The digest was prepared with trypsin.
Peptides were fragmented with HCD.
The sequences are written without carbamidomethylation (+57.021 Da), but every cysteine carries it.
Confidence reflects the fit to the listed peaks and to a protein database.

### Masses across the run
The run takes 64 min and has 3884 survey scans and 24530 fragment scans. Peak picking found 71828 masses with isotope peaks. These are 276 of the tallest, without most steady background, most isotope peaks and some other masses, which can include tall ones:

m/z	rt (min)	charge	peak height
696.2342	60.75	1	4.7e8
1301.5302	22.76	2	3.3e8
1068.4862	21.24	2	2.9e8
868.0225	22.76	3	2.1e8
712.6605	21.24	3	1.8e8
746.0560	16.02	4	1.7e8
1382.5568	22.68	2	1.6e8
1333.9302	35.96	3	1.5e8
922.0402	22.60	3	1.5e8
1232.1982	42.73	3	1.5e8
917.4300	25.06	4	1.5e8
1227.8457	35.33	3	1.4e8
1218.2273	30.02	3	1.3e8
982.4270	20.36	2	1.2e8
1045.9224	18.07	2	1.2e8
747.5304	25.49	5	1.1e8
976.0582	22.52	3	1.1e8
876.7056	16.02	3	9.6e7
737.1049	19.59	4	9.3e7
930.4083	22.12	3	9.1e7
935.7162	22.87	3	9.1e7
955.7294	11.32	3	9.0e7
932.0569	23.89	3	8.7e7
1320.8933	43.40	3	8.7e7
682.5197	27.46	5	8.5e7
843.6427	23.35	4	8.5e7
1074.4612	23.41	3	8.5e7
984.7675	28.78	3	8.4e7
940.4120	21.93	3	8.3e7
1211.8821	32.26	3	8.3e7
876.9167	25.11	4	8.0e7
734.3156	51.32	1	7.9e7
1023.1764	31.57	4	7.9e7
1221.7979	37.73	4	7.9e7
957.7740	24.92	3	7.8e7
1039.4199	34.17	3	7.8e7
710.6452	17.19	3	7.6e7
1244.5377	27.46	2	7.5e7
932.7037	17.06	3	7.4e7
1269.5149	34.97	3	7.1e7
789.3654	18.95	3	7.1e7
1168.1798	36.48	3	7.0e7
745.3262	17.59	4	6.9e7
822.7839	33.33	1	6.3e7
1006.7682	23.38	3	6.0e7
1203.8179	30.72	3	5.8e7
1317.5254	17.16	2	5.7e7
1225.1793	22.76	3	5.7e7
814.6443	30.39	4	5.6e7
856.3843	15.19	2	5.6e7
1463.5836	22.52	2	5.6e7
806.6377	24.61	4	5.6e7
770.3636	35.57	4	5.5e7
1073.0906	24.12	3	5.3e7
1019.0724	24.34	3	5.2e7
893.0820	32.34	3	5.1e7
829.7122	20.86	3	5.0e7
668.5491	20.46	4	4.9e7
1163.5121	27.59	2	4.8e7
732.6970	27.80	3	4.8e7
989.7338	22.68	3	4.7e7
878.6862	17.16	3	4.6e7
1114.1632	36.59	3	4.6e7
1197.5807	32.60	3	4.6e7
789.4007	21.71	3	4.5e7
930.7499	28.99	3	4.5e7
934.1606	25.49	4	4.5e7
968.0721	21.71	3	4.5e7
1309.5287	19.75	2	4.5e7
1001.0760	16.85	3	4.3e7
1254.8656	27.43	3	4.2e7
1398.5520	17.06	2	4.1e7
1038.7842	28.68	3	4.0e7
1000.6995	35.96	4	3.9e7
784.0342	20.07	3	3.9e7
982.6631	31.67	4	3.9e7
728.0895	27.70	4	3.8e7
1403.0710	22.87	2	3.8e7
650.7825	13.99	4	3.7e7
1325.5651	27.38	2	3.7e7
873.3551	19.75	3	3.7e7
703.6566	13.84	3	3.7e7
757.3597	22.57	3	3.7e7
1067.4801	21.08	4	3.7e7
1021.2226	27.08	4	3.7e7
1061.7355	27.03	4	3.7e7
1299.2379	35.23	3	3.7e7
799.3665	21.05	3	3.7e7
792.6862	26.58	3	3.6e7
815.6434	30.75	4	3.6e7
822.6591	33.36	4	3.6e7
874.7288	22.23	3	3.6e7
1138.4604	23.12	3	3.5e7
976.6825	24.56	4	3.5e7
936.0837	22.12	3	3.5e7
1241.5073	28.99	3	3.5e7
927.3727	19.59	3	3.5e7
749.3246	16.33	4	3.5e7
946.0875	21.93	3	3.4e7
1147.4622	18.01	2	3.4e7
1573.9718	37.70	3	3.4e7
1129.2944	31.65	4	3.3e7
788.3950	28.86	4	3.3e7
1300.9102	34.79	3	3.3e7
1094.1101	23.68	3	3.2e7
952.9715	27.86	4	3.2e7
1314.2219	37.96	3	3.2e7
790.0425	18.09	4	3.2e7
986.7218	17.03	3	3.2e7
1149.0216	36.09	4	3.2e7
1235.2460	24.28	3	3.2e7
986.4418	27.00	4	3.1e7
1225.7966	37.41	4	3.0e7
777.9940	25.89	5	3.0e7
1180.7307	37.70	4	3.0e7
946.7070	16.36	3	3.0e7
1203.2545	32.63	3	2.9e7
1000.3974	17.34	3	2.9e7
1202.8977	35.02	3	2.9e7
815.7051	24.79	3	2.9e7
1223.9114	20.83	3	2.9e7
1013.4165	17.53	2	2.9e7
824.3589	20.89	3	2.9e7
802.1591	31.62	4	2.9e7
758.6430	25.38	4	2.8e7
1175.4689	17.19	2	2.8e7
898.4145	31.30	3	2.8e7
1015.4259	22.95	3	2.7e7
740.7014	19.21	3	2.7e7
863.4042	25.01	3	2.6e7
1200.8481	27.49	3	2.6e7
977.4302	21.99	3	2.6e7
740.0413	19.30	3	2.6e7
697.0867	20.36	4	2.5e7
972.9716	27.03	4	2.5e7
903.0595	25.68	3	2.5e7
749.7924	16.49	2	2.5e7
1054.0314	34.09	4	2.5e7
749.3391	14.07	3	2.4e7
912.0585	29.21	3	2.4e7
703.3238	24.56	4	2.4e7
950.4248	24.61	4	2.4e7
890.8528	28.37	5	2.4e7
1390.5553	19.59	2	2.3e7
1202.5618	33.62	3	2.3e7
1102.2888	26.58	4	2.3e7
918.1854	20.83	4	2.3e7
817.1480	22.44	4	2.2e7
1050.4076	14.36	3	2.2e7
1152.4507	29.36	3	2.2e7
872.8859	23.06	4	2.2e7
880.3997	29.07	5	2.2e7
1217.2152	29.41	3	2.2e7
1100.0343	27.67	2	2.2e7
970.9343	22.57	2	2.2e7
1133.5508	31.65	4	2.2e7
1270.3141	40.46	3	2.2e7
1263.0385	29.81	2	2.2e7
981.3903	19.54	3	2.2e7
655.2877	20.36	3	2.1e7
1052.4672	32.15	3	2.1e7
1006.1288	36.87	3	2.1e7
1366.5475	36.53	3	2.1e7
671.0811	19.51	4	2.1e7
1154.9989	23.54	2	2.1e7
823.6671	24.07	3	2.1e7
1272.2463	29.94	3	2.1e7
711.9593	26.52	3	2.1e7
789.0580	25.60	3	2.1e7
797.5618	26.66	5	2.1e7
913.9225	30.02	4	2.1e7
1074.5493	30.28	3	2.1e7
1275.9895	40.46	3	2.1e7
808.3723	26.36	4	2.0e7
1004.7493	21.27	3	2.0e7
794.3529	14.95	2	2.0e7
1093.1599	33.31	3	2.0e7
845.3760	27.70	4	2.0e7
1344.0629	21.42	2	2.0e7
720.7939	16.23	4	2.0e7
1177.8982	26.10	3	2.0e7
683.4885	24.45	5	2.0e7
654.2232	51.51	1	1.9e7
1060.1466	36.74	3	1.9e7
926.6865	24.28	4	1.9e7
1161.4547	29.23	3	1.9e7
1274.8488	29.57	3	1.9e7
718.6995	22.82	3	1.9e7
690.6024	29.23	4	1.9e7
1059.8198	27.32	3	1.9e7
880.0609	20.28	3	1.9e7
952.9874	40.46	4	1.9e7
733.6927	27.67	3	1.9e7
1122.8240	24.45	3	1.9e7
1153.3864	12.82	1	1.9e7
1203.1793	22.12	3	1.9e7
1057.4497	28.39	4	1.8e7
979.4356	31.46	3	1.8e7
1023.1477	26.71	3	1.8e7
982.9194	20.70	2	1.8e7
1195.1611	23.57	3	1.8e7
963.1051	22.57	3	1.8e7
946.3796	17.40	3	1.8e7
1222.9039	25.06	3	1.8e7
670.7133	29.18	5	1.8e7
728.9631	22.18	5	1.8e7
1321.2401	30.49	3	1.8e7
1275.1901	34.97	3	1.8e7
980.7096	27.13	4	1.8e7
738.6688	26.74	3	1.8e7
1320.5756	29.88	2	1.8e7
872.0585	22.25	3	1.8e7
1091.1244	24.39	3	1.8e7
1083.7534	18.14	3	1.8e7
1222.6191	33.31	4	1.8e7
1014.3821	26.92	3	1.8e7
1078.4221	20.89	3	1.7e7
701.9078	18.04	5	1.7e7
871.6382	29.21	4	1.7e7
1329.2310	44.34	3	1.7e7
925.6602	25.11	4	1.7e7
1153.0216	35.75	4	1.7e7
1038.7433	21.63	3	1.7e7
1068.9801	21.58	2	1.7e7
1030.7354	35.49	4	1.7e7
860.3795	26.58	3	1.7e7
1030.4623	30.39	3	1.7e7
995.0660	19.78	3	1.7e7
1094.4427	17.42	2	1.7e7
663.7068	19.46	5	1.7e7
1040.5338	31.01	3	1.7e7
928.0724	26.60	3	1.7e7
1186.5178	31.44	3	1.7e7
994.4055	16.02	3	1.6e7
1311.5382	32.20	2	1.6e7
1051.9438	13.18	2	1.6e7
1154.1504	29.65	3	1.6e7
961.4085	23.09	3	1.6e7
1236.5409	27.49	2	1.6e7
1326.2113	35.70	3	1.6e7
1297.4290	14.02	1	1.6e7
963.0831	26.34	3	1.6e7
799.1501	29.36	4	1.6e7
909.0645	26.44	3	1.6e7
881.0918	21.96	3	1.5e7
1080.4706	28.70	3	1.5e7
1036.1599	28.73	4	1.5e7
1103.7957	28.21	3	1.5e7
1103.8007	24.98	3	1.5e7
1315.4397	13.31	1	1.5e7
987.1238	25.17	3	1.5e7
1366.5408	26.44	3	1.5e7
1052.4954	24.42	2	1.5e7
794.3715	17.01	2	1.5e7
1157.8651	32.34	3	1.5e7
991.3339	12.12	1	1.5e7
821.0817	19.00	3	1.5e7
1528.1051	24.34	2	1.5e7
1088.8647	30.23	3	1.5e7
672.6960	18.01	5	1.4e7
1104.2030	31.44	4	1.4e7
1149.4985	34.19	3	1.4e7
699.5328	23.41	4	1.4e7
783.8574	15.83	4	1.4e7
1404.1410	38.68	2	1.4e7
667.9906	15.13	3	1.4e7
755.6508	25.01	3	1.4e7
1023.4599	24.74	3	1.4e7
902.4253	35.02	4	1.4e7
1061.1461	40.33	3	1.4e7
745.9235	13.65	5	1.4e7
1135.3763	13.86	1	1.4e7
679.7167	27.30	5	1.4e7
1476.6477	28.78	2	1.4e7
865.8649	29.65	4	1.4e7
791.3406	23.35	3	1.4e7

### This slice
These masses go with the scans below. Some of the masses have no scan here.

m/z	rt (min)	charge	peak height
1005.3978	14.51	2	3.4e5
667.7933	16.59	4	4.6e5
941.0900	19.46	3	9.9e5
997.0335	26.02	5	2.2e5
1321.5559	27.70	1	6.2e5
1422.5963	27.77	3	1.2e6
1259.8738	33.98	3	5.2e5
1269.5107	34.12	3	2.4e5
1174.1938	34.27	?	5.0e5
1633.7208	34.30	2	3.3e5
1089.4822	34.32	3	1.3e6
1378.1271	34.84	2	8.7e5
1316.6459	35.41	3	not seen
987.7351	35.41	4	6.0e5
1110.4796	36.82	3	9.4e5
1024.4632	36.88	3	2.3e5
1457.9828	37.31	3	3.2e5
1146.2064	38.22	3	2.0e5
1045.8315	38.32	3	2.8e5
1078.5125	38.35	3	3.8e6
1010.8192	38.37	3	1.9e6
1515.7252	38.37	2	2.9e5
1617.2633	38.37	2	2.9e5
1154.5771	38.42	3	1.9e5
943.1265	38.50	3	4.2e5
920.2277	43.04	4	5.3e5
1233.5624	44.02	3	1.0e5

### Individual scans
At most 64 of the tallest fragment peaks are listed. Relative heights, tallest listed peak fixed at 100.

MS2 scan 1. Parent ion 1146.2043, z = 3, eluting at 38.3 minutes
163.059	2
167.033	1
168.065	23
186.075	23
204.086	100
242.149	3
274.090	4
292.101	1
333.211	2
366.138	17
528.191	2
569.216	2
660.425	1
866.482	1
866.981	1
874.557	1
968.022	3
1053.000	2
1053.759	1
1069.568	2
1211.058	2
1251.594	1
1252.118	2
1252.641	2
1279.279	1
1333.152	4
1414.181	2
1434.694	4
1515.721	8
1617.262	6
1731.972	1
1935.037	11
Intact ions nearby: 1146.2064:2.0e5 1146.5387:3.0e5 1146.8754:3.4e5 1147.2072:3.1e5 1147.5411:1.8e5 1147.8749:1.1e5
Ions assigned: 333.211 is y3 | 660.425 is y6 | 874.557 is y8 | 242.149 is b2 | 168.065 is oxonium HexNAc-2H2O | 186.075 is oxonium HexNAc-H2O | 204.086 is oxonium HexNAc | 366.138 is oxonium HexHexNAc | 528.191 is oxonium Hex2HexNAc | 866.482 is Y0++ | 968.022 is Y1++ | 1069.568 is Y2++ | 1731.972 is Y0 | 1935.037 is Y1 | 866.981 is Y0++ isotope
Peptide call: LQLSNGNMTLTLLSVK with an N-glycan of about 1705 Da, composition not settled [90%]

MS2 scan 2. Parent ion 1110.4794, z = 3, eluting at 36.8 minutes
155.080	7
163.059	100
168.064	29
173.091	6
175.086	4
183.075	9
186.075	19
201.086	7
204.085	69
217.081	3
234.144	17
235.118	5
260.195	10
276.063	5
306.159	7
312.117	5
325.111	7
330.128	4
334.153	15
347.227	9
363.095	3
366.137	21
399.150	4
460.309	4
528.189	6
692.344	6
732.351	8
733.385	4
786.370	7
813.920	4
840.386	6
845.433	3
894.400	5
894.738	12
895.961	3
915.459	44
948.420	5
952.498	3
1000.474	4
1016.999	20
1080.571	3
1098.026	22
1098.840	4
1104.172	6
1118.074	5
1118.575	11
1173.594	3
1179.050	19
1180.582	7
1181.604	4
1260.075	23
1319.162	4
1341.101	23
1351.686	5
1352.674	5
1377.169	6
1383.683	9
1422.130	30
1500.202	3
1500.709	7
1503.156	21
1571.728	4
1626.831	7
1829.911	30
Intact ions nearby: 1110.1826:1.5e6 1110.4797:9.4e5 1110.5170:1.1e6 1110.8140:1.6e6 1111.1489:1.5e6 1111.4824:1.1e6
Ions assigned: 260.195 is y2 | 733.385 is y6 | 334.153 is b2 | 1181.604 is b9 | 732.351 is b12-NH3++ | 306.159 is a2 | 168.064 is oxonium HexNAc-2H2O | 186.075 is oxonium HexNAc-H2O | 204.085 is oxonium HexNAc | 366.137 is oxonium HexHexNAc | 528.189 is oxonium Hex2HexNAc | 786.370 is Y4+++ | 813.920 is Y0++ | 840.386 is Y5+++ | 915.459 is Y1++ | 1016.999 is Y2++ | 1098.026 is Y3++ | 1179.050 is Y4++ | 1260.075 is Y5++ | 1626.831 is Y0 | 1829.911 is Y1 | 235.118 is PH internal
Peptide call: FWLPHN(HexNAc2Hex8)VTWADLK [90%]

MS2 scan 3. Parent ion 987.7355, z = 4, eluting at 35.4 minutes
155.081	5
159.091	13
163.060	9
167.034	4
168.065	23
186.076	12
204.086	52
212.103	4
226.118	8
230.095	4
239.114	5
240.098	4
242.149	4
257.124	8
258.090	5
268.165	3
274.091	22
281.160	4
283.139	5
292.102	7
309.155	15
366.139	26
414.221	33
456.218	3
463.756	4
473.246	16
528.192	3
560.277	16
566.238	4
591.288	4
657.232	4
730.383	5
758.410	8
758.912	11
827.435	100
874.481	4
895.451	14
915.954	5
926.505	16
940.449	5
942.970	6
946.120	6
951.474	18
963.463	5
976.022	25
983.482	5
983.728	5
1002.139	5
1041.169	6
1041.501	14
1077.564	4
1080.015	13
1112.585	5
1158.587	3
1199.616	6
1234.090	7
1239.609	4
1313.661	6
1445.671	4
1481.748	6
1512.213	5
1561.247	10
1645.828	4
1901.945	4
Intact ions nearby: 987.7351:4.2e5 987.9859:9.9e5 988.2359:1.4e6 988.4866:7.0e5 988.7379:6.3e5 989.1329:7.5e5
Ions assigned: 473.246 is y5 | 560.277 is y6 | 730.383 is y8 | 827.435 is y9 | 414.221 is y9++ | 926.505 is y10 | 463.756 is y10++ | 1112.585 is y11 | 1199.616 is y12 | 1313.661 is y13 | 1481.748 is y15 | 895.451 is y18++ | 257.124 is b2 | 915.954 is b19++ | 1901.945 is b20 | 951.474 is b20++ | 1080.015 is b22++ | 1234.090 is b25++ | 1561.247 is b31++ | 456.218 is y5-NH3 | 239.114 is b2-H2O | 240.098 is b2-NH3 | 942.970 is b20-NH3++ | 983.482 is precursor-NH3++++ | 155.081 is PG internal | 212.103 is PN internal | 226.118 is QP internal | 230.095 is PC-CO internal | 242.149 is QL internal | 258.090 is PC internal | 268.165 is PGL internal | 283.139 is NPA internal | 309.155 is PPN internal | 566.238 is PCPPN internal | 591.288 is PPNPAN internal | 159.091 is immonium W | 983.728 is precursor-NH3++++ isotope
Peptide call: QQPQLPRPPTTGGSEGAGAAPCPPNPANSWVPGLSPGGSR [90%]

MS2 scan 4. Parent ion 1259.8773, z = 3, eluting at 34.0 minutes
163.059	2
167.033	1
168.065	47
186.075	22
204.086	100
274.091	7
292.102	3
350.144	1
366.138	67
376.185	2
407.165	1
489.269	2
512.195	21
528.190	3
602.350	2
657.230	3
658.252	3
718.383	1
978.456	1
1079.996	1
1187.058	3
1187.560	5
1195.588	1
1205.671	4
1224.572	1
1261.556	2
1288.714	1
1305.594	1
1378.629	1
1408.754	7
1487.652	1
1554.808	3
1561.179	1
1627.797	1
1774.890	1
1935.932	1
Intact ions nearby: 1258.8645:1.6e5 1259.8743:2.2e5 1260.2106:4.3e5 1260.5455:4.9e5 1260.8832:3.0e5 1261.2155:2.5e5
Ions assigned: 376.185 is b3 | 489.269 is b4 | 602.350 is b5 | 168.065 is oxonium HexNAc-2H2O | 186.075 is oxonium HexNAc-H2O | 204.086 is oxonium HexNAc | 274.091 is oxonium NeuAc-H2O | 292.102 is oxonium NeuAc | 366.138 is oxonium HexHexNAc | 512.195 is oxonium HexHexNAcFuc | 528.190 is oxonium Hex2HexNAc | 657.230 is oxonium HexHexNAcNeuAc | 1205.671 is Y0 | 1408.754 is Y1 | 1554.808 is Y1+Fuc | 1935.932 is Y4
Peptide call: LDFIILNETK with an N-glycan of about 2571 Da, composition not settled, taking the precursor as the M+1 isotope peak [90%]

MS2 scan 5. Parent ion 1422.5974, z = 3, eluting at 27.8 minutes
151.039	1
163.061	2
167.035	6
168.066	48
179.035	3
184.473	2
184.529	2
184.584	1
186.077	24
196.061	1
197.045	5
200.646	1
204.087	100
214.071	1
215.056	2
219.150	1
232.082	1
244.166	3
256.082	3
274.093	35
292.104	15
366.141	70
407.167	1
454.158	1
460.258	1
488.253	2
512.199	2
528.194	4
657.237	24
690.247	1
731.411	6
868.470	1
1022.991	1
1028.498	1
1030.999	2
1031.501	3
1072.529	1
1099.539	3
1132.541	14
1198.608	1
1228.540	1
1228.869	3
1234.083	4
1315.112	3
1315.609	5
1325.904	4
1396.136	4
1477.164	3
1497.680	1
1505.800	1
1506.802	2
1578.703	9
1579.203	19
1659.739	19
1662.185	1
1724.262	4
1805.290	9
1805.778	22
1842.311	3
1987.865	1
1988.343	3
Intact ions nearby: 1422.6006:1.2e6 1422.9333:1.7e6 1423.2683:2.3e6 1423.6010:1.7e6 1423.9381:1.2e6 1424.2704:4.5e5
Ions assigned: 244.166 is y2 | 731.411 is y7 | 868.470 is y8 | 1028.498 is y9 | 1099.539 is y10 | 1198.608 is y11 | 219.150 is a2 | 168.066 is oxonium HexNAc-2H2O | 186.077 is oxonium HexNAc-H2O | 204.087 is oxonium HexNAc | 274.093 is oxonium NeuAc-H2O | 292.104 is oxonium NeuAc | 366.141 is oxonium HexHexNAc | 528.194 is oxonium Hex2HexNAc | 657.237 is oxonium HexHexNAcNeuAc | 1030.999 is Y0++ | 1132.541 is Y1++ | 1234.083 is Y2++ | 1315.112 is Y3++ | 1396.136 is Y4++ | 1477.164 is Y5++ | 488.253 is PGYGL internal | 1031.501 is Y0++ isotope | 1315.609 is Y3++ isotope
Peptide call: FVQGNSTEVACHPGYGLPK plus an N-glycan near 2205 Da; its composition is open [90%]

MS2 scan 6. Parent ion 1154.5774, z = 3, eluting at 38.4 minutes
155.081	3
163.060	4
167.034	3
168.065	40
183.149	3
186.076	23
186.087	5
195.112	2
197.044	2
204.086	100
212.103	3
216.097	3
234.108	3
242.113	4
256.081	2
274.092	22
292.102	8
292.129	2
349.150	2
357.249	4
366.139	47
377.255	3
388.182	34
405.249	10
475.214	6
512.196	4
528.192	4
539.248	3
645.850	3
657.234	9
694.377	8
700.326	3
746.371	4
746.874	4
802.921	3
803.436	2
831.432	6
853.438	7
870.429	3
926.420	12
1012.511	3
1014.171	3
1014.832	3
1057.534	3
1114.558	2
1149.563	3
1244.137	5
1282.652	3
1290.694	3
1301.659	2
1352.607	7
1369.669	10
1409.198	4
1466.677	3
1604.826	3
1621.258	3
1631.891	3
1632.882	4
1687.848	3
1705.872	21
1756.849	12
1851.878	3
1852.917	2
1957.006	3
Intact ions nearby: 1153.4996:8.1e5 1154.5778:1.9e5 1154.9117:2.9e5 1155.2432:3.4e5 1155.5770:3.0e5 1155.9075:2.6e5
Ions assigned: 234.108 is y2 | 388.182 is y4 | 475.214 is y5 | 700.326 is y8 | 926.420 is y10 | 1352.607 is y15 | 1756.849 is y19 | 694.377 is b7 | 1604.826 is b16 | 1705.872 is b17 | 216.097 is y2-H2O | 242.113 is SPG internal | 405.249 is PPPI internal | 539.248 is PEGPAS internal
Peptide call: SPEPLGLPQSQSAQALTPPPIPNGSAPEGPASPGSQ [90%]

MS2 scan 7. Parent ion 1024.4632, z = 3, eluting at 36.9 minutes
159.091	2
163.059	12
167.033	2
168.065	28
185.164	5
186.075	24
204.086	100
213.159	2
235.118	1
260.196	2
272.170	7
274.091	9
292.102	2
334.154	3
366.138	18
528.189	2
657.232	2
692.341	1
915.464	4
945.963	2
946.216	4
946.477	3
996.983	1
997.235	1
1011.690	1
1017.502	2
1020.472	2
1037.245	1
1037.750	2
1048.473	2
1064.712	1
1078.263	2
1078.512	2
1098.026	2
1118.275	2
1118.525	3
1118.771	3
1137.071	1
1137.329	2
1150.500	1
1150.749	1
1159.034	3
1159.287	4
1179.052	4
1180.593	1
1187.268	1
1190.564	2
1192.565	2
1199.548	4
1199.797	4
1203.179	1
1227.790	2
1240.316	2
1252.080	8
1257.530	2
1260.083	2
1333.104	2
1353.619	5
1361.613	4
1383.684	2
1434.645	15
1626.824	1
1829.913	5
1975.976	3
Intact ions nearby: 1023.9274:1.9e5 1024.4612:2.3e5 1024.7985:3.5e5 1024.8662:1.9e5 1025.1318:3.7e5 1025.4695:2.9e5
Ions assigned: 260.196 is y2 | 1180.593 is y10 | 334.154 is b2 | 168.065 is oxonium HexNAc-2H2O | 186.075 is oxonium HexNAc-H2O | 204.086 is oxonium HexNAc | 366.138 is oxonium HexHexNAc | 528.189 is oxonium Hex2HexNAc | 915.464 is Y1++ | 1098.026 is Y3++ | 1179.052 is Y4++ | 1260.083 is Y5++ | 1626.824 is Y0 | 1829.913 is Y1 | 1975.976 is Y1+Fuc | 235.118 is PH internal | 159.091 is immonium W
Peptide call: FWLPHNVTWADLK carrying about 1445 Da of N-glycan of unsettled composition [90%]

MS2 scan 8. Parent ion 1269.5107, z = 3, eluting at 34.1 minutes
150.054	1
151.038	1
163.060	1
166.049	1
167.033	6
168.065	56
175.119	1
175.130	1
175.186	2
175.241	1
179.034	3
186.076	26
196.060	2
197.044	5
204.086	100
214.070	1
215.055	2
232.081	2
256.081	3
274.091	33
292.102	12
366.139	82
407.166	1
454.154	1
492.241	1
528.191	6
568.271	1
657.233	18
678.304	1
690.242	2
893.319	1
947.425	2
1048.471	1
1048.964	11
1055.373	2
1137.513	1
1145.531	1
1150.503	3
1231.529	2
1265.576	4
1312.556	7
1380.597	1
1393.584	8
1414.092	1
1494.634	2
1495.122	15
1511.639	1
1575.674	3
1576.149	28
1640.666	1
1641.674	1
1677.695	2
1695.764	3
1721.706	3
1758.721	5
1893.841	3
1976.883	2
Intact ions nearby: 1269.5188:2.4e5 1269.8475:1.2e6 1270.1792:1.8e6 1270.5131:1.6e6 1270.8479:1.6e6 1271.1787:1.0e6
Ions assigned: 175.119 is y1 | 1677.695 is y29++ | 1055.373 is b9 | 528.191 is b9++ | 1137.513 is y20-H2O++
Peptide call: DLHSDDNEEESDEVEDNDNDSEM(ox)ERPVNRGGSR [60%]

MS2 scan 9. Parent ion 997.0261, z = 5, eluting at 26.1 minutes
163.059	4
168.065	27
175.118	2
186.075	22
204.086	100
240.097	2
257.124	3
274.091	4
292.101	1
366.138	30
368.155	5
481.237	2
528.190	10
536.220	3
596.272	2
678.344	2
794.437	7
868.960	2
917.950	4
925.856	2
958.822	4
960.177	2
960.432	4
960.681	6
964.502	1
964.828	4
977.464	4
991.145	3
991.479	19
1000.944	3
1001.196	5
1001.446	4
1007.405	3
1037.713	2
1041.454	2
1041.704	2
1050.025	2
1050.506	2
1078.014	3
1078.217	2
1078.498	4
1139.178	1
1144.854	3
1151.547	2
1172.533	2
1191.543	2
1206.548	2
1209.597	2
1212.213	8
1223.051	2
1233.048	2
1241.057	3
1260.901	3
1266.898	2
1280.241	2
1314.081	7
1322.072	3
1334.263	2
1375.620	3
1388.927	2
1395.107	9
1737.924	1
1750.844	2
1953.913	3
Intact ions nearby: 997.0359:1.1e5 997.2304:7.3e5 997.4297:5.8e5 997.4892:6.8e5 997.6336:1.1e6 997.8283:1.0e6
Ions assigned: none made
Peptide call: unassigned

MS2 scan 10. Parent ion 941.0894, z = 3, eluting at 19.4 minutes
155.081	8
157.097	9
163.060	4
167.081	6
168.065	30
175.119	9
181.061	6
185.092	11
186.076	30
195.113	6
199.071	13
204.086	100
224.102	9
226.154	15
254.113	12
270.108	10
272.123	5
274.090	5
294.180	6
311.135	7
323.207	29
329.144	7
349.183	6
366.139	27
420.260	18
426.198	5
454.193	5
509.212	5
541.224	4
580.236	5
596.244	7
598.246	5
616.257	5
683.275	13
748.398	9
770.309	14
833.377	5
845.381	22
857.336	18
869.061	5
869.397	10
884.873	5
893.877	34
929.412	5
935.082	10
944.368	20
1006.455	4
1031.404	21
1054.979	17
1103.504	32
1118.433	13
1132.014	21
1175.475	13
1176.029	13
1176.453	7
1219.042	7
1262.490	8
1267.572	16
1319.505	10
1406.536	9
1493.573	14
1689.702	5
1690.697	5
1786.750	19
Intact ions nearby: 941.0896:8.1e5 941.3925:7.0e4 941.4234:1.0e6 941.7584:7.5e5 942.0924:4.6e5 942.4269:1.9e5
Ions assigned: 175.119 is y1 | 349.183 is y3 | 509.212 is y4 | 596.244 is y5 | 683.275 is y6 | 770.309 is y7 | 857.336 is y8 | 944.368 is y9 | 1031.404 is y10 | 1118.433 is y11 | 1262.490 is y13 | 1319.505 is y14 | 1406.536 is y15 | 1493.573 is y16 | 1689.702 is y18 | 1786.750 is y19 | 893.877 is y19++ | 1006.455 is y21++ | 1054.979 is y22++ | 1103.504 is y23++ | 1132.014 is y24++ | 1219.042 is y26++ | 1267.572 is y27++ | 845.381 is y27+++ | 869.061 is y28+++ | 616.257 is b7 | 884.873 is y19-H2O++ | 199.071 is b2-H2O | 270.108 is b3-H2O | 454.193 is b5-H2O | 541.224 is b6-H2O | 598.246 is b7-H2O | 935.082 is precursor-H2O+++ | 155.081 is GP internal | 157.097 is PS-CO internal | 167.081 is PS-H2O internal | 185.092 is PS internal | 195.113 is PP internal | 226.154 is PK internal | 254.113 is PSS-H2O internal | 272.123 is PSS internal | 294.180 is PPV internal | 323.207 is PPK internal | 329.144 is PSSG internal | 420.260 is PPPK internal | 426.198 is PSSGP internal | 869.397 is y28+++ isotope | 1690.697 is y18 isotope
Peptide call: ESAPSSGPPPKPPVSSGSGSSSSSSSCSSR [99%]

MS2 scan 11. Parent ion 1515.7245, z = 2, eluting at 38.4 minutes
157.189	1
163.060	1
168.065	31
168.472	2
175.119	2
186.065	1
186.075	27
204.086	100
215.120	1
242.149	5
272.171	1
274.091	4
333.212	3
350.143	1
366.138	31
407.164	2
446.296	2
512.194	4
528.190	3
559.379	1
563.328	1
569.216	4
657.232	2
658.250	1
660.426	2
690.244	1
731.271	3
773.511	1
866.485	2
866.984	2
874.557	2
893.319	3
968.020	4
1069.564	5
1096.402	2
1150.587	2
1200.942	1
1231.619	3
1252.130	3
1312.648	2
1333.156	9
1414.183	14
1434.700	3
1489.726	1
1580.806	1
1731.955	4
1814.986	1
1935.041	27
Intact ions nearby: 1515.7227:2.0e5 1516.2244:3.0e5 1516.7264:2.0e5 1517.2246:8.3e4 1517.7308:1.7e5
Ions assigned: 333.212 is y3 | 446.296 is y4 | 559.379 is y5 | 660.426 is y6 | 773.511 is y7 | 874.557 is y8 | 242.149 is b2 | 168.065 is oxonium HexNAc-2H2O | 186.075 is oxonium HexNAc-H2O | 204.086 is oxonium HexNAc | 366.138 is oxonium HexHexNAc | 528.190 is oxonium Hex2HexNAc | 866.485 is Y0++ | 968.020 is Y1++ | 1069.564 is Y2++ | 1150.587 is Y3++ | 1231.619 is Y4++ | 1312.648 is Y5++ | 1731.955 is Y0 | 1935.041 is Y1 | 866.984 is Y0++ isotope
Peptide call: LQLSNGNMTLTLLSVK with an N-glycan of about 1298 Da, composition not settled [90%]

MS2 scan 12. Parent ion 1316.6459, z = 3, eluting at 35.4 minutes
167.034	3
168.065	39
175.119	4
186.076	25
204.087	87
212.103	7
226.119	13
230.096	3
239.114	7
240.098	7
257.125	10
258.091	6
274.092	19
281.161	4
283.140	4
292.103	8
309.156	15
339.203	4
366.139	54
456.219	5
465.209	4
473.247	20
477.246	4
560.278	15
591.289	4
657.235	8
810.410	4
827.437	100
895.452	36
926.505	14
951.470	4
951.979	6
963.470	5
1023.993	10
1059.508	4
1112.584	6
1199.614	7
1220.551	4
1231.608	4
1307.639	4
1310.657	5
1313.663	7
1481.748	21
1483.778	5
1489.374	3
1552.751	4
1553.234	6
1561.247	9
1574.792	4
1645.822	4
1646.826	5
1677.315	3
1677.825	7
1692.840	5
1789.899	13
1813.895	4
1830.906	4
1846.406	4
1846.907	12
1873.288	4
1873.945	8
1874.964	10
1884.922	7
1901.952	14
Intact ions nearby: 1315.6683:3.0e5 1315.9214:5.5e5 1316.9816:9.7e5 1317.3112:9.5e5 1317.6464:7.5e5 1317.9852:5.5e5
The same neutral mass as scan 3, in a different charge state and at about the same time. The peaks in common include that scan's y6, y9, y10, y11, y12, y13, y15 and y18++.
Ions assigned: 175.119 is y1 | 473.247 is y5 | 560.278 is y6 | 827.437 is y9 | 926.505 is y10 | 1112.584 is y11 | 1199.614 is y12 | 1313.663 is y13 | 1481.748 is y15 | 1692.840 is y17 | 1789.899 is y18 | 895.452 is y18++ | 1023.993 is y20++ | 1059.508 is y21++ | 1677.315 is y35++ | 1846.406 is y38++ | 257.125 is b2 | 1574.792 is b15 | 1830.906 is b19 | 1901.952 is b20 | 951.470 is b20++ | 1561.247 is b31++ | 456.219 is y5-NH3 | 810.410 is y9-NH3 | 239.114 is b2-H2O | 240.098 is b2-NH3 | 465.209 is b4-NH3 | 1813.895 is b19-NH3 | 1884.922 is b20-NH3 | 1873.945 is a20 | 212.103 is PN internal | 226.119 is QP internal | 230.096 is PC-CO internal | 258.091 is PC internal | 283.140 is NPA internal | 309.156 is PPN internal | 339.203 is PQL internal | 477.246 is PPNPA internal | 591.289 is PPNPAN internal | 951.979 is b20++ isotope | 1677.825 is y35++ isotope | 1846.907 is y38++ isotope | 1874.964 is a20 isotope
Peptide call: QQPQLPRPPTTGGSEGAGAAPCPPNPANSWVPGLSPGGSR [90%]

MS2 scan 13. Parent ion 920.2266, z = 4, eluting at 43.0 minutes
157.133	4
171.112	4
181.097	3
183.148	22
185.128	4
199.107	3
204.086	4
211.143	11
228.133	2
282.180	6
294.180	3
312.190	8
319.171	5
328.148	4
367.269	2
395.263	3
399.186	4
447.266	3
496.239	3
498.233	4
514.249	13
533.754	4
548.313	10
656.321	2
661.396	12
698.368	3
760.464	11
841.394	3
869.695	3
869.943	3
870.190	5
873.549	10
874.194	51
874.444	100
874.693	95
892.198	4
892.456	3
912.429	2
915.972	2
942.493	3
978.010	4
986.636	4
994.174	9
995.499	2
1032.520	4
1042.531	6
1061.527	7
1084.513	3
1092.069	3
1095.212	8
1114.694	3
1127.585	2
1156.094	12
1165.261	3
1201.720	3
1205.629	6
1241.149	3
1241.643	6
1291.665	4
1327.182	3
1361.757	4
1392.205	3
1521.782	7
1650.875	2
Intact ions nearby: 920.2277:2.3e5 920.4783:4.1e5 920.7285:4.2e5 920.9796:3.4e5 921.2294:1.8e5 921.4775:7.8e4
Ions assigned: 319.171 is y3 | 447.266 is y4 | 548.313 is y5 | 661.396 is y6 | 760.464 is y7 | 873.549 is y8 | 986.636 is y9 | 1114.694 is y11 | 1201.720 is y12 | 1361.757 is y13 | 1521.782 is y14 | 942.493 is y17++ | 978.010 is y18++ | 1042.531 is y19++ | 1092.069 is y20++ | 1127.585 is y21++ | 1156.094 is y22++ | 1205.629 is y23++ | 1241.149 is y24++ | 1291.665 is y25++ | 1327.182 is y26++ | 994.174 is y29+++ | 1032.520 is y30+++ | 1061.527 is y31+++ | 1095.212 is y32+++ | 1165.261 is y34+++ | 874.194 is y34++++ | 185.128 is b2 | 282.180 is b3 | 395.263 is b4 | 698.368 is b7 | 157.133 is a2 | 367.269 is a4 | 915.972 is precursor-NH3++++ | 228.133 is AVG internal | 294.180 is PIT-H2O internal | 312.190 is PIT internal | 328.148 is PTE internal | 399.186 is PTEA internal | 514.249 is PITSD internal | 874.444 is y34++++ isotope | 874.693 is y34++++ 2nd isotope | 1241.643 is y24++ isotope
Peptide call: LAPITSDPTEATAVGAVEASFKCCSGAIIVLTKSGR [99%]

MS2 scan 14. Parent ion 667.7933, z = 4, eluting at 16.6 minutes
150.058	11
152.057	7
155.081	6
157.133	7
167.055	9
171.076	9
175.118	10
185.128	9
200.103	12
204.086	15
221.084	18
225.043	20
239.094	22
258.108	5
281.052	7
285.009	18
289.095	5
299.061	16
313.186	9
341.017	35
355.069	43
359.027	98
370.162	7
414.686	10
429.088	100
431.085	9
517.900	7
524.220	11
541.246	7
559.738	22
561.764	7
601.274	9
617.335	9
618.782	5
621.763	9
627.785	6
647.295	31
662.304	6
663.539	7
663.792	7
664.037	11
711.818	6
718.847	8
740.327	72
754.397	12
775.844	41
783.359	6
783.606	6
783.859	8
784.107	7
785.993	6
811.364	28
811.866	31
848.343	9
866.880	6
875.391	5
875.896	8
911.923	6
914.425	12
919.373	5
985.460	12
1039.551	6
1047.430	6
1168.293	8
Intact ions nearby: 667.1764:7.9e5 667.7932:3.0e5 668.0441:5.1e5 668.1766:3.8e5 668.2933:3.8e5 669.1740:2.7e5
Ions assigned: 175.118 is y1 | 617.335 is y5 | 754.397 is y6 | 914.425 is y7 | 985.460 is y8 | 561.764 is y9++ | 618.782 is y11++ | 647.295 is y12++ | 711.818 is y13++ | 740.327 is y14++ | 775.844 is y15++ | 811.364 is y16++ | 541.246 is y16+++ | 875.391 is y17++ | 785.993 is y22+++ | 621.763 is y23++++ | 185.128 is b2 | 313.186 is b3 | 601.274 is b5 | 848.343 is b7 | 919.373 is b8 | 1047.430 is b9 | 866.880 is y17-NH3++ | 157.133 is a2 | 663.539 is precursor-NH3++++ | 200.103 is AAG internal | 258.108 is AGE internal | 663.792 is precursor-NH3++++ isotope | 664.037 is precursor-NH3++++ 2nd isotope | 811.866 is y16++ isotope | 875.896 is y17++ isotope
Peptide call: LAQCQSCAQAAGEGGGHACHSQQVR [99%]

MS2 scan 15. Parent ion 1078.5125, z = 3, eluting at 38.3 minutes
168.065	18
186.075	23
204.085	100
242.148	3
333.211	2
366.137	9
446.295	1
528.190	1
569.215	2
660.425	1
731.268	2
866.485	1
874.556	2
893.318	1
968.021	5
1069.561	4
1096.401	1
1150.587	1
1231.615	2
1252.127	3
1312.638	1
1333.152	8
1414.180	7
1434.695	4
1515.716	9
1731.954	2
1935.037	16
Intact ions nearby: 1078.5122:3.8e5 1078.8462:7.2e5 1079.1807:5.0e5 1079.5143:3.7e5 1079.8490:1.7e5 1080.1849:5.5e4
Ions assigned: 333.211 is y3 | 446.295 is y4 | 660.425 is y6 | 874.556 is y8 | 242.148 is b2 | 168.065 is oxonium HexNAc-2H2O | 186.075 is oxonium HexNAc-H2O | 204.085 is oxonium HexNAc | 366.137 is oxonium HexHexNAc | 528.190 is oxonium Hex2HexNAc | 866.485 is Y0++ | 968.021 is Y1++ | 1069.561 is Y2++ | 1150.587 is Y3++ | 1231.615 is Y4++ | 1312.638 is Y5++ | 1731.954 is Y0 | 1935.037 is Y1
Peptide call: LQLSNGN(HexNAc5Hex3)MTLTLLSVK [90%]

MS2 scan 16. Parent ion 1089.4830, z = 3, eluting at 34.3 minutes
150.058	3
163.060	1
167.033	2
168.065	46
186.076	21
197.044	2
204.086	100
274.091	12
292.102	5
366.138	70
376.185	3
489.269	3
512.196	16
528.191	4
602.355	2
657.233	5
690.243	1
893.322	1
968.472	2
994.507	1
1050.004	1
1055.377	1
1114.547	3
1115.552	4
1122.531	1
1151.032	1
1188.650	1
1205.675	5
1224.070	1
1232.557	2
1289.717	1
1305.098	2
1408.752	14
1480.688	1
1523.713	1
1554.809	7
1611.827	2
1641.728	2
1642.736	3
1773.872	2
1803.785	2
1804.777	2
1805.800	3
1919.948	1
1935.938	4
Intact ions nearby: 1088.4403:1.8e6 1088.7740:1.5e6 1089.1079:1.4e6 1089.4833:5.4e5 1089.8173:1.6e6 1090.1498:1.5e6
Ions assigned: 376.185 is b3 | 489.269 is b4 | 602.355 is b5 | 168.065 is oxonium HexNAc-2H2O | 186.076 is oxonium HexNAc-H2O | 204.086 is oxonium HexNAc | 274.091 is oxonium NeuAc-H2O | 292.102 is oxonium NeuAc | 366.138 is oxonium HexHexNAc | 512.196 is oxonium HexHexNAcFuc | 528.191 is oxonium Hex2HexNAc | 657.233 is oxonium HexHexNAcNeuAc | 968.472 is Y4++ | 1205.675 is Y0 | 1408.752 is Y1 | 1554.809 is Y1+Fuc | 1611.827 is Y2 | 1773.872 is Y3 | 1935.938 is Y4
Peptide call: LDFIILN(HexNAc4Hex5Fuc1NeuAc1)ETK as its M+1 isotope [90%]

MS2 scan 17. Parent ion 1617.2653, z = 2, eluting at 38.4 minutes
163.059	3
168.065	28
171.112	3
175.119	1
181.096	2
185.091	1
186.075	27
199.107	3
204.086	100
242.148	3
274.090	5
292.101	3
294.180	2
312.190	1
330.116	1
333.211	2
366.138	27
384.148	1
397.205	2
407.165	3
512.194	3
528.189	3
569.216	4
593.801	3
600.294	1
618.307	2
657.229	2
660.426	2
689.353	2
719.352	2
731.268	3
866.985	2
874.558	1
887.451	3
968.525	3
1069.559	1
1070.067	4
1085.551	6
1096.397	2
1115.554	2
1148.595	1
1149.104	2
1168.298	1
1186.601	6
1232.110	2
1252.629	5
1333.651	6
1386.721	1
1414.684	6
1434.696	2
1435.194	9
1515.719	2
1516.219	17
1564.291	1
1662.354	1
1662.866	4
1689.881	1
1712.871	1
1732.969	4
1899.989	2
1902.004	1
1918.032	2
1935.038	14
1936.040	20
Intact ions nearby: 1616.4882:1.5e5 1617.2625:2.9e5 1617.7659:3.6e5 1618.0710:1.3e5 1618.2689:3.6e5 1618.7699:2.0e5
Ions assigned: 333.211 is y3 | 660.426 is y6 | 874.558 is y8 | 242.148 is b2 | 168.065 is oxonium HexNAc-2H2O | 186.075 is oxonium HexNAc-H2O | 204.086 is oxonium HexNAc | 366.138 is oxonium HexHexNAc | 528.189 is oxonium Hex2HexNAc | 1069.559 is Y2++ | 1935.038 is Y1 | 1936.040 is Y1 isotope
Peptide call: LQLSNGNMTLTLLSVK, glycosylated (about 1502 Da of glycan, composition uncertain) [90%]

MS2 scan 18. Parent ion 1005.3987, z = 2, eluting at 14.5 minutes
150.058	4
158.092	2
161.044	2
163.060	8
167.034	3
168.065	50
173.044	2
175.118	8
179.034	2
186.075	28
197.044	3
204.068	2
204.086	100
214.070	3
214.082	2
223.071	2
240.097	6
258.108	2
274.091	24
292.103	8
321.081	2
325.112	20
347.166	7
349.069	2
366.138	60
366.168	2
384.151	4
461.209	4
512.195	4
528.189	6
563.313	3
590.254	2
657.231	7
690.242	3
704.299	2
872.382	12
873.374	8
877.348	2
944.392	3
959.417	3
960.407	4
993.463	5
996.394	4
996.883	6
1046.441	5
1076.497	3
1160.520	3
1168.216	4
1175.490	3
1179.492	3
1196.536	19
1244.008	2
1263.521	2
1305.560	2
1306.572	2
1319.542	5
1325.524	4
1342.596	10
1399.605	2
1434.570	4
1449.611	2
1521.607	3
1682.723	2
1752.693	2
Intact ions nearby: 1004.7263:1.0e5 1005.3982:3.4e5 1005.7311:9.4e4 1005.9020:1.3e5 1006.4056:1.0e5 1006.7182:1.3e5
Ions assigned: 175.118 is y1 | 347.166 is y3 | 461.209 is y4 | 590.254 is y5 | 704.299 is y6 | 872.382 is y8 | 959.417 is y9 | 1046.441 is y10 | 1175.490 is y11 | 1319.542 is y13 | 1434.570 is y14 | 1521.607 is y15 | 1752.693 is y18 | 258.108 is b2 | 158.092 is y1-NH3 | 240.097 is b2-H2O | 384.151 is b4-H2O | 996.394 is precursor-H2O++ | 996.883 is precursor-NH3++
Peptide call: EQSGSSN(deam)GSESSPANENGDR [99%]

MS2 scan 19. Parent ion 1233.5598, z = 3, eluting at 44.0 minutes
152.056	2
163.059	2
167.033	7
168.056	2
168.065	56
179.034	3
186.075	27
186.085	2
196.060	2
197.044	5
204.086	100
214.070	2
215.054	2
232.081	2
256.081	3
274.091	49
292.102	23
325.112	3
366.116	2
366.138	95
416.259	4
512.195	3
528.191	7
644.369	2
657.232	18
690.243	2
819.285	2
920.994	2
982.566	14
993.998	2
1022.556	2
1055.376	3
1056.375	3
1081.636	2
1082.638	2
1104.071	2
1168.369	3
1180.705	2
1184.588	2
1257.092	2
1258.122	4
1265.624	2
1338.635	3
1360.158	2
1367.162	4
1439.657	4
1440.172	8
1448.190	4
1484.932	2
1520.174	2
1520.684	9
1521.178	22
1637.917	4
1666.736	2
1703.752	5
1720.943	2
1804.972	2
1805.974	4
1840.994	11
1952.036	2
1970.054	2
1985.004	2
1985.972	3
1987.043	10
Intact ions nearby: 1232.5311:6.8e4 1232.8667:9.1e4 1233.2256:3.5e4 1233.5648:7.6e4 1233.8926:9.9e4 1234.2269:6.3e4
Ions assigned: 416.259 is y3 | 644.369 is y5 | 982.566 is y8 | 1081.636 is y9 | 1180.705 is y10 | 168.065 is oxonium HexNAc-2H2O | 186.075 is oxonium HexNAc-H2O | 204.086 is oxonium HexNAc | 274.091 is oxonium NeuAc-H2O | 292.102 is oxonium NeuAc | 366.138 is oxonium HexHexNAc | 512.195 is oxonium HexHexNAcFuc | 528.191 is oxonium Hex2HexNAc | 657.232 is oxonium HexHexNAcNeuAc | 920.994 is Y1++ | 1184.588 is Y4++ | 1265.624 is Y5++ | 1637.917 is Y0 | 1840.994 is Y1 | 1987.043 is Y1+Fuc | 1082.638 is y9 isotope
Peptide call: N(HexNAc4Hex5Fuc1NeuAc1)LTEVVPQLLDQLR as its M+1 isotope [90%]

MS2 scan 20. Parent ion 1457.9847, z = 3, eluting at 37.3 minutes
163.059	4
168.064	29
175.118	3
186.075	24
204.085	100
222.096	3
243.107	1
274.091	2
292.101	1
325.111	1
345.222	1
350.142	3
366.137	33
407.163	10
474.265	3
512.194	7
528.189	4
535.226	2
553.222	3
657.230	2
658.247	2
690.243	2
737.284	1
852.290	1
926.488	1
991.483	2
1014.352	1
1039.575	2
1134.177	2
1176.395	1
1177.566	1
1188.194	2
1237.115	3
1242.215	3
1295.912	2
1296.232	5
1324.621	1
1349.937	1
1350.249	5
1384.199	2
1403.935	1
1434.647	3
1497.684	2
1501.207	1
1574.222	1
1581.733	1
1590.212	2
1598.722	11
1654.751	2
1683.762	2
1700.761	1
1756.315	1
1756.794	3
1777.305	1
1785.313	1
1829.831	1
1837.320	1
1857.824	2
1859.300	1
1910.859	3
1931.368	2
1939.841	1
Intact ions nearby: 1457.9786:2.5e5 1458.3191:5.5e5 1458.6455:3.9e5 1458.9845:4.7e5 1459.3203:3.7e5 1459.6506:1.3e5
Ions assigned: 175.118 is y1 | 535.226 is y4 | 737.284 is y6 | 926.488 is b8 | 1039.575 is b9 | 168.064 is oxonium HexNAc-2H2O | 186.075 is oxonium HexNAc-H2O | 204.085 is oxonium HexNAc | 274.091 is oxonium NeuAc-H2O | 292.101 is oxonium NeuAc | 366.137 is oxonium HexHexNAc | 512.194 is oxonium HexHexNAcFuc | 528.189 is oxonium Hex2HexNAc | 657.230 is oxonium HexHexNAcNeuAc | 1237.115 is Y1++ | 1581.733 is Y5++ | 243.107 is NQ internal
Peptide call: IESINQQLLPLGN(HexNAc5Hex4Fuc1NeuAc1)ISDNMDR as its M+1 isotope [90%]

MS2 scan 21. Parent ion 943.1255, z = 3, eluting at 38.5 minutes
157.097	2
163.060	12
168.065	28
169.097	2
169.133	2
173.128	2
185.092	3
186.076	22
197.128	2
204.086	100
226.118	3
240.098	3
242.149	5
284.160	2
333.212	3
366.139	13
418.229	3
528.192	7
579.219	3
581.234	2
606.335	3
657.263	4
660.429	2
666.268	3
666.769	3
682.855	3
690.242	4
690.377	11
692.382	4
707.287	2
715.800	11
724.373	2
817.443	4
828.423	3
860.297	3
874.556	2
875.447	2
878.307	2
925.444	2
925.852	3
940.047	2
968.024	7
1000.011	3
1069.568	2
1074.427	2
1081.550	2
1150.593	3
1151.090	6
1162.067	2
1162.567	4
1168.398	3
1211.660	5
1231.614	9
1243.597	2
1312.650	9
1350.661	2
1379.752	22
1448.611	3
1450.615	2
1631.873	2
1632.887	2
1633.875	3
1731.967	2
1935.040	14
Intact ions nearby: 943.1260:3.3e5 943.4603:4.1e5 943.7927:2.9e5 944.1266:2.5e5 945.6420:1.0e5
Ions assigned: 333.212 is y3 | 660.429 is y6 | 874.556 is y8 | 242.149 is b2 | 168.065 is oxonium HexNAc-2H2O | 186.076 is oxonium HexNAc-H2O | 204.086 is oxonium HexNAc | 366.139 is oxonium HexHexNAc | 528.192 is oxonium Hex2HexNAc | 875.447 is Y5+++ | 968.024 is Y1++ | 1069.568 is Y2++ | 1150.593 is Y3++ | 1231.614 is Y4++ | 1312.650 is Y5++ | 1731.967 is Y0 | 1935.040 is Y1 | 1151.090 is Y3++ isotope
Peptide call: LQLSNGN(HexNAc3Hex3)MTLTLLSVK [90%]

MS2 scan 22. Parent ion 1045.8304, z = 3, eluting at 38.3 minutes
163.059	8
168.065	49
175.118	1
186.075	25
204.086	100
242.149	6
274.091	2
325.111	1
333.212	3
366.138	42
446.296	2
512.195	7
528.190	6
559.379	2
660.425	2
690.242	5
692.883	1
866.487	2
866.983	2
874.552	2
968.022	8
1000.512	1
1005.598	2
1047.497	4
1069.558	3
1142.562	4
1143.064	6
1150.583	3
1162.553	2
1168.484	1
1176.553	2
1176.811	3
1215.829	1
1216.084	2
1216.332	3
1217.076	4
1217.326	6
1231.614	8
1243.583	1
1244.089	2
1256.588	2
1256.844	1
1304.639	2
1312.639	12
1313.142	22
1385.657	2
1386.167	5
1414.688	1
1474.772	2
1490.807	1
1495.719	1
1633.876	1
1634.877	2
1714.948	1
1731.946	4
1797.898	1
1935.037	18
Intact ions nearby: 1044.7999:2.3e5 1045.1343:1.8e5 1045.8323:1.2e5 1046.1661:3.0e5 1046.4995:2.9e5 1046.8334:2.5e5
Ions assigned: 333.212 is y3 | 446.296 is y4 | 559.379 is y5 | 660.425 is y6 | 874.552 is y8 | 1005.598 is y9 | 1490.807 is y14 | 242.149 is b2 | 168.065 is oxonium HexNAc-2H2O | 186.075 is oxonium HexNAc-H2O | 204.086 is oxonium HexNAc | 366.138 is oxonium HexHexNAc | 512.195 is oxonium HexHexNAcFuc | 528.190 is oxonium Hex2HexNAc | 866.487 is Y0++ | 968.022 is Y1++ | 1069.558 is Y2++ | 1150.583 is Y3++ | 1231.614 is Y4++ | 1312.639 is Y5++ | 1731.946 is Y0 | 1935.037 is Y1 | 866.983 is Y0++ isotope | 1313.142 is Y5++ isotope
Peptide call: LQLSNGN(HexNAc3Hex4Fuc1)MTLTLLSVK [90%]

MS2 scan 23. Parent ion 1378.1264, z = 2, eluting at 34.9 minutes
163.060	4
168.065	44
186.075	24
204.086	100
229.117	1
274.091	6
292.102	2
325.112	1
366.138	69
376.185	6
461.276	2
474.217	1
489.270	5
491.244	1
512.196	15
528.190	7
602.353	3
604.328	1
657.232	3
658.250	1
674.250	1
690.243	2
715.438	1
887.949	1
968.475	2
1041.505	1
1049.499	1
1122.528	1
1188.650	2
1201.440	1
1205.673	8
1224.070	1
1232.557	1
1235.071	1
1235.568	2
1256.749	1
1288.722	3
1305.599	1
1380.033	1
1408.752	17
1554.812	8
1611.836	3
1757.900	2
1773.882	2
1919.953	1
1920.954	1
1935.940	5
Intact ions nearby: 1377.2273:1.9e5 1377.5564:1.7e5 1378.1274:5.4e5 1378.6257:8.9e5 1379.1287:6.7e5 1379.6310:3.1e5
Ions assigned: 491.244 is y4 | 604.328 is y5 | 229.117 is b2 | 376.185 is b3 | 489.270 is b4 | 602.353 is b5 | 715.438 is b6 | 474.217 is y4-NH3 | 461.276 is a4 | 168.065 is oxonium HexNAc-2H2O | 186.075 is oxonium HexNAc-H2O | 204.086 is oxonium HexNAc | 366.138 is oxonium HexHexNAc | 512.196 is oxonium HexHexNAcFuc | 528.190 is oxonium Hex2HexNAc | 968.475 is Y4++ | 1049.499 is Y5++ | 1205.673 is Y0 | 1408.752 is Y1 | 1554.812 is Y1+Fuc | 1611.836 is Y2 | 1757.900 is Y2+Fuc | 1773.882 is Y3 | 1935.940 is Y4
Peptide call: LDFIILNETK plus an N-glycan near 1550 Da; its composition is open [90%]

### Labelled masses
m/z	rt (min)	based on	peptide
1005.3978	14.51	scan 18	EQSGSSN(deam)GSESSPANENGDR
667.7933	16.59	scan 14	LAQCQSCAQAAGEGGGHACHSQQVR
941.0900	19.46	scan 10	ESAPSSGPPPKPPVSSGSGSSSSSSSCSSR
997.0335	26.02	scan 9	unlabelled
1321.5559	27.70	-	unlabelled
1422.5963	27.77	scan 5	FVQGNSTEVACHPGYGLPK plus an N-glycan near 2205 Da; its composition is open
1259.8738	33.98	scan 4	LDFIILNETK, glycosylated (about 2571 Da of glycan, composition uncertain), taking the precursor as the M+1 isotope peak
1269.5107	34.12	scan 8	DLHSDDNEEESDEVEDNDNDSEM(ox)ERPVNRGGSR (uncertain)
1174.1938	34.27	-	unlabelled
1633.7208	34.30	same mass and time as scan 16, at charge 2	LDFIILN(HexNAc4Hex5Fuc1NeuAc1)ETK as its M+1 isotope
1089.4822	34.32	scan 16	LDFIILN(HexNAc4Hex5Fuc1NeuAc1)ETK as its M+1 isotope
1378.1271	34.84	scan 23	LDFIILNETK, glycosylated (about 1550 Da of glycan, composition uncertain)
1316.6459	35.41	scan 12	QQPQLPRPPTTGGSEGAGAAPCPPNPANSWVPGLSPGGSR
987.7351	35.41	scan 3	QQPQLPRPPTTGGSEGAGAAPCPPNPANSWVPGLSPGGSR
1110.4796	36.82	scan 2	FWLPHN(HexNAc2Hex8)VTWADLK
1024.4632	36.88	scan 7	FWLPHNVTWADLK with an N-glycan of about 1445 Da, composition not settled
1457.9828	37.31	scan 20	IESINQQLLPLGN(HexNAc5Hex4Fuc1NeuAc1)ISDNMDR as its M+1 isotope
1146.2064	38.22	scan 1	LQLSNGNMTLTLLSVK plus an N-glycan near 1705 Da; its composition is open
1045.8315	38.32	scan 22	LQLSNGN(HexNAc3Hex4Fuc1)MTLTLLSVK
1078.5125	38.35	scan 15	LQLSNGN(HexNAc5Hex3)MTLTLLSVK
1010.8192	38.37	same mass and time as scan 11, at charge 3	LQLSNGNMTLTLLSVK carrying about 1298 Da of N-glycan of unsettled composition
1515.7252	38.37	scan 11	LQLSNGNMTLTLLSVK, glycosylated (about 1298 Da of glycan, composition uncertain)
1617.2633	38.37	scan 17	LQLSNGNMTLTLLSVK, glycosylated (about 1502 Da of glycan, composition uncertain)
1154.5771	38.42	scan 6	SPEPLGLPQSQSAQALTPPPIPNGSAPEGPASPGSQ
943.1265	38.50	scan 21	LQLSNGN(HexNAc3Hex3)MTLTLLSVK
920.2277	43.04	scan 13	LAPITSDPTEATAVGAVEASFKCCSGAIIVLTKSGR
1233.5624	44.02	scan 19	N(HexNAc4Hex5Fuc1NeuAc1)LTEVVPQLLDQLR as its M+1 isotope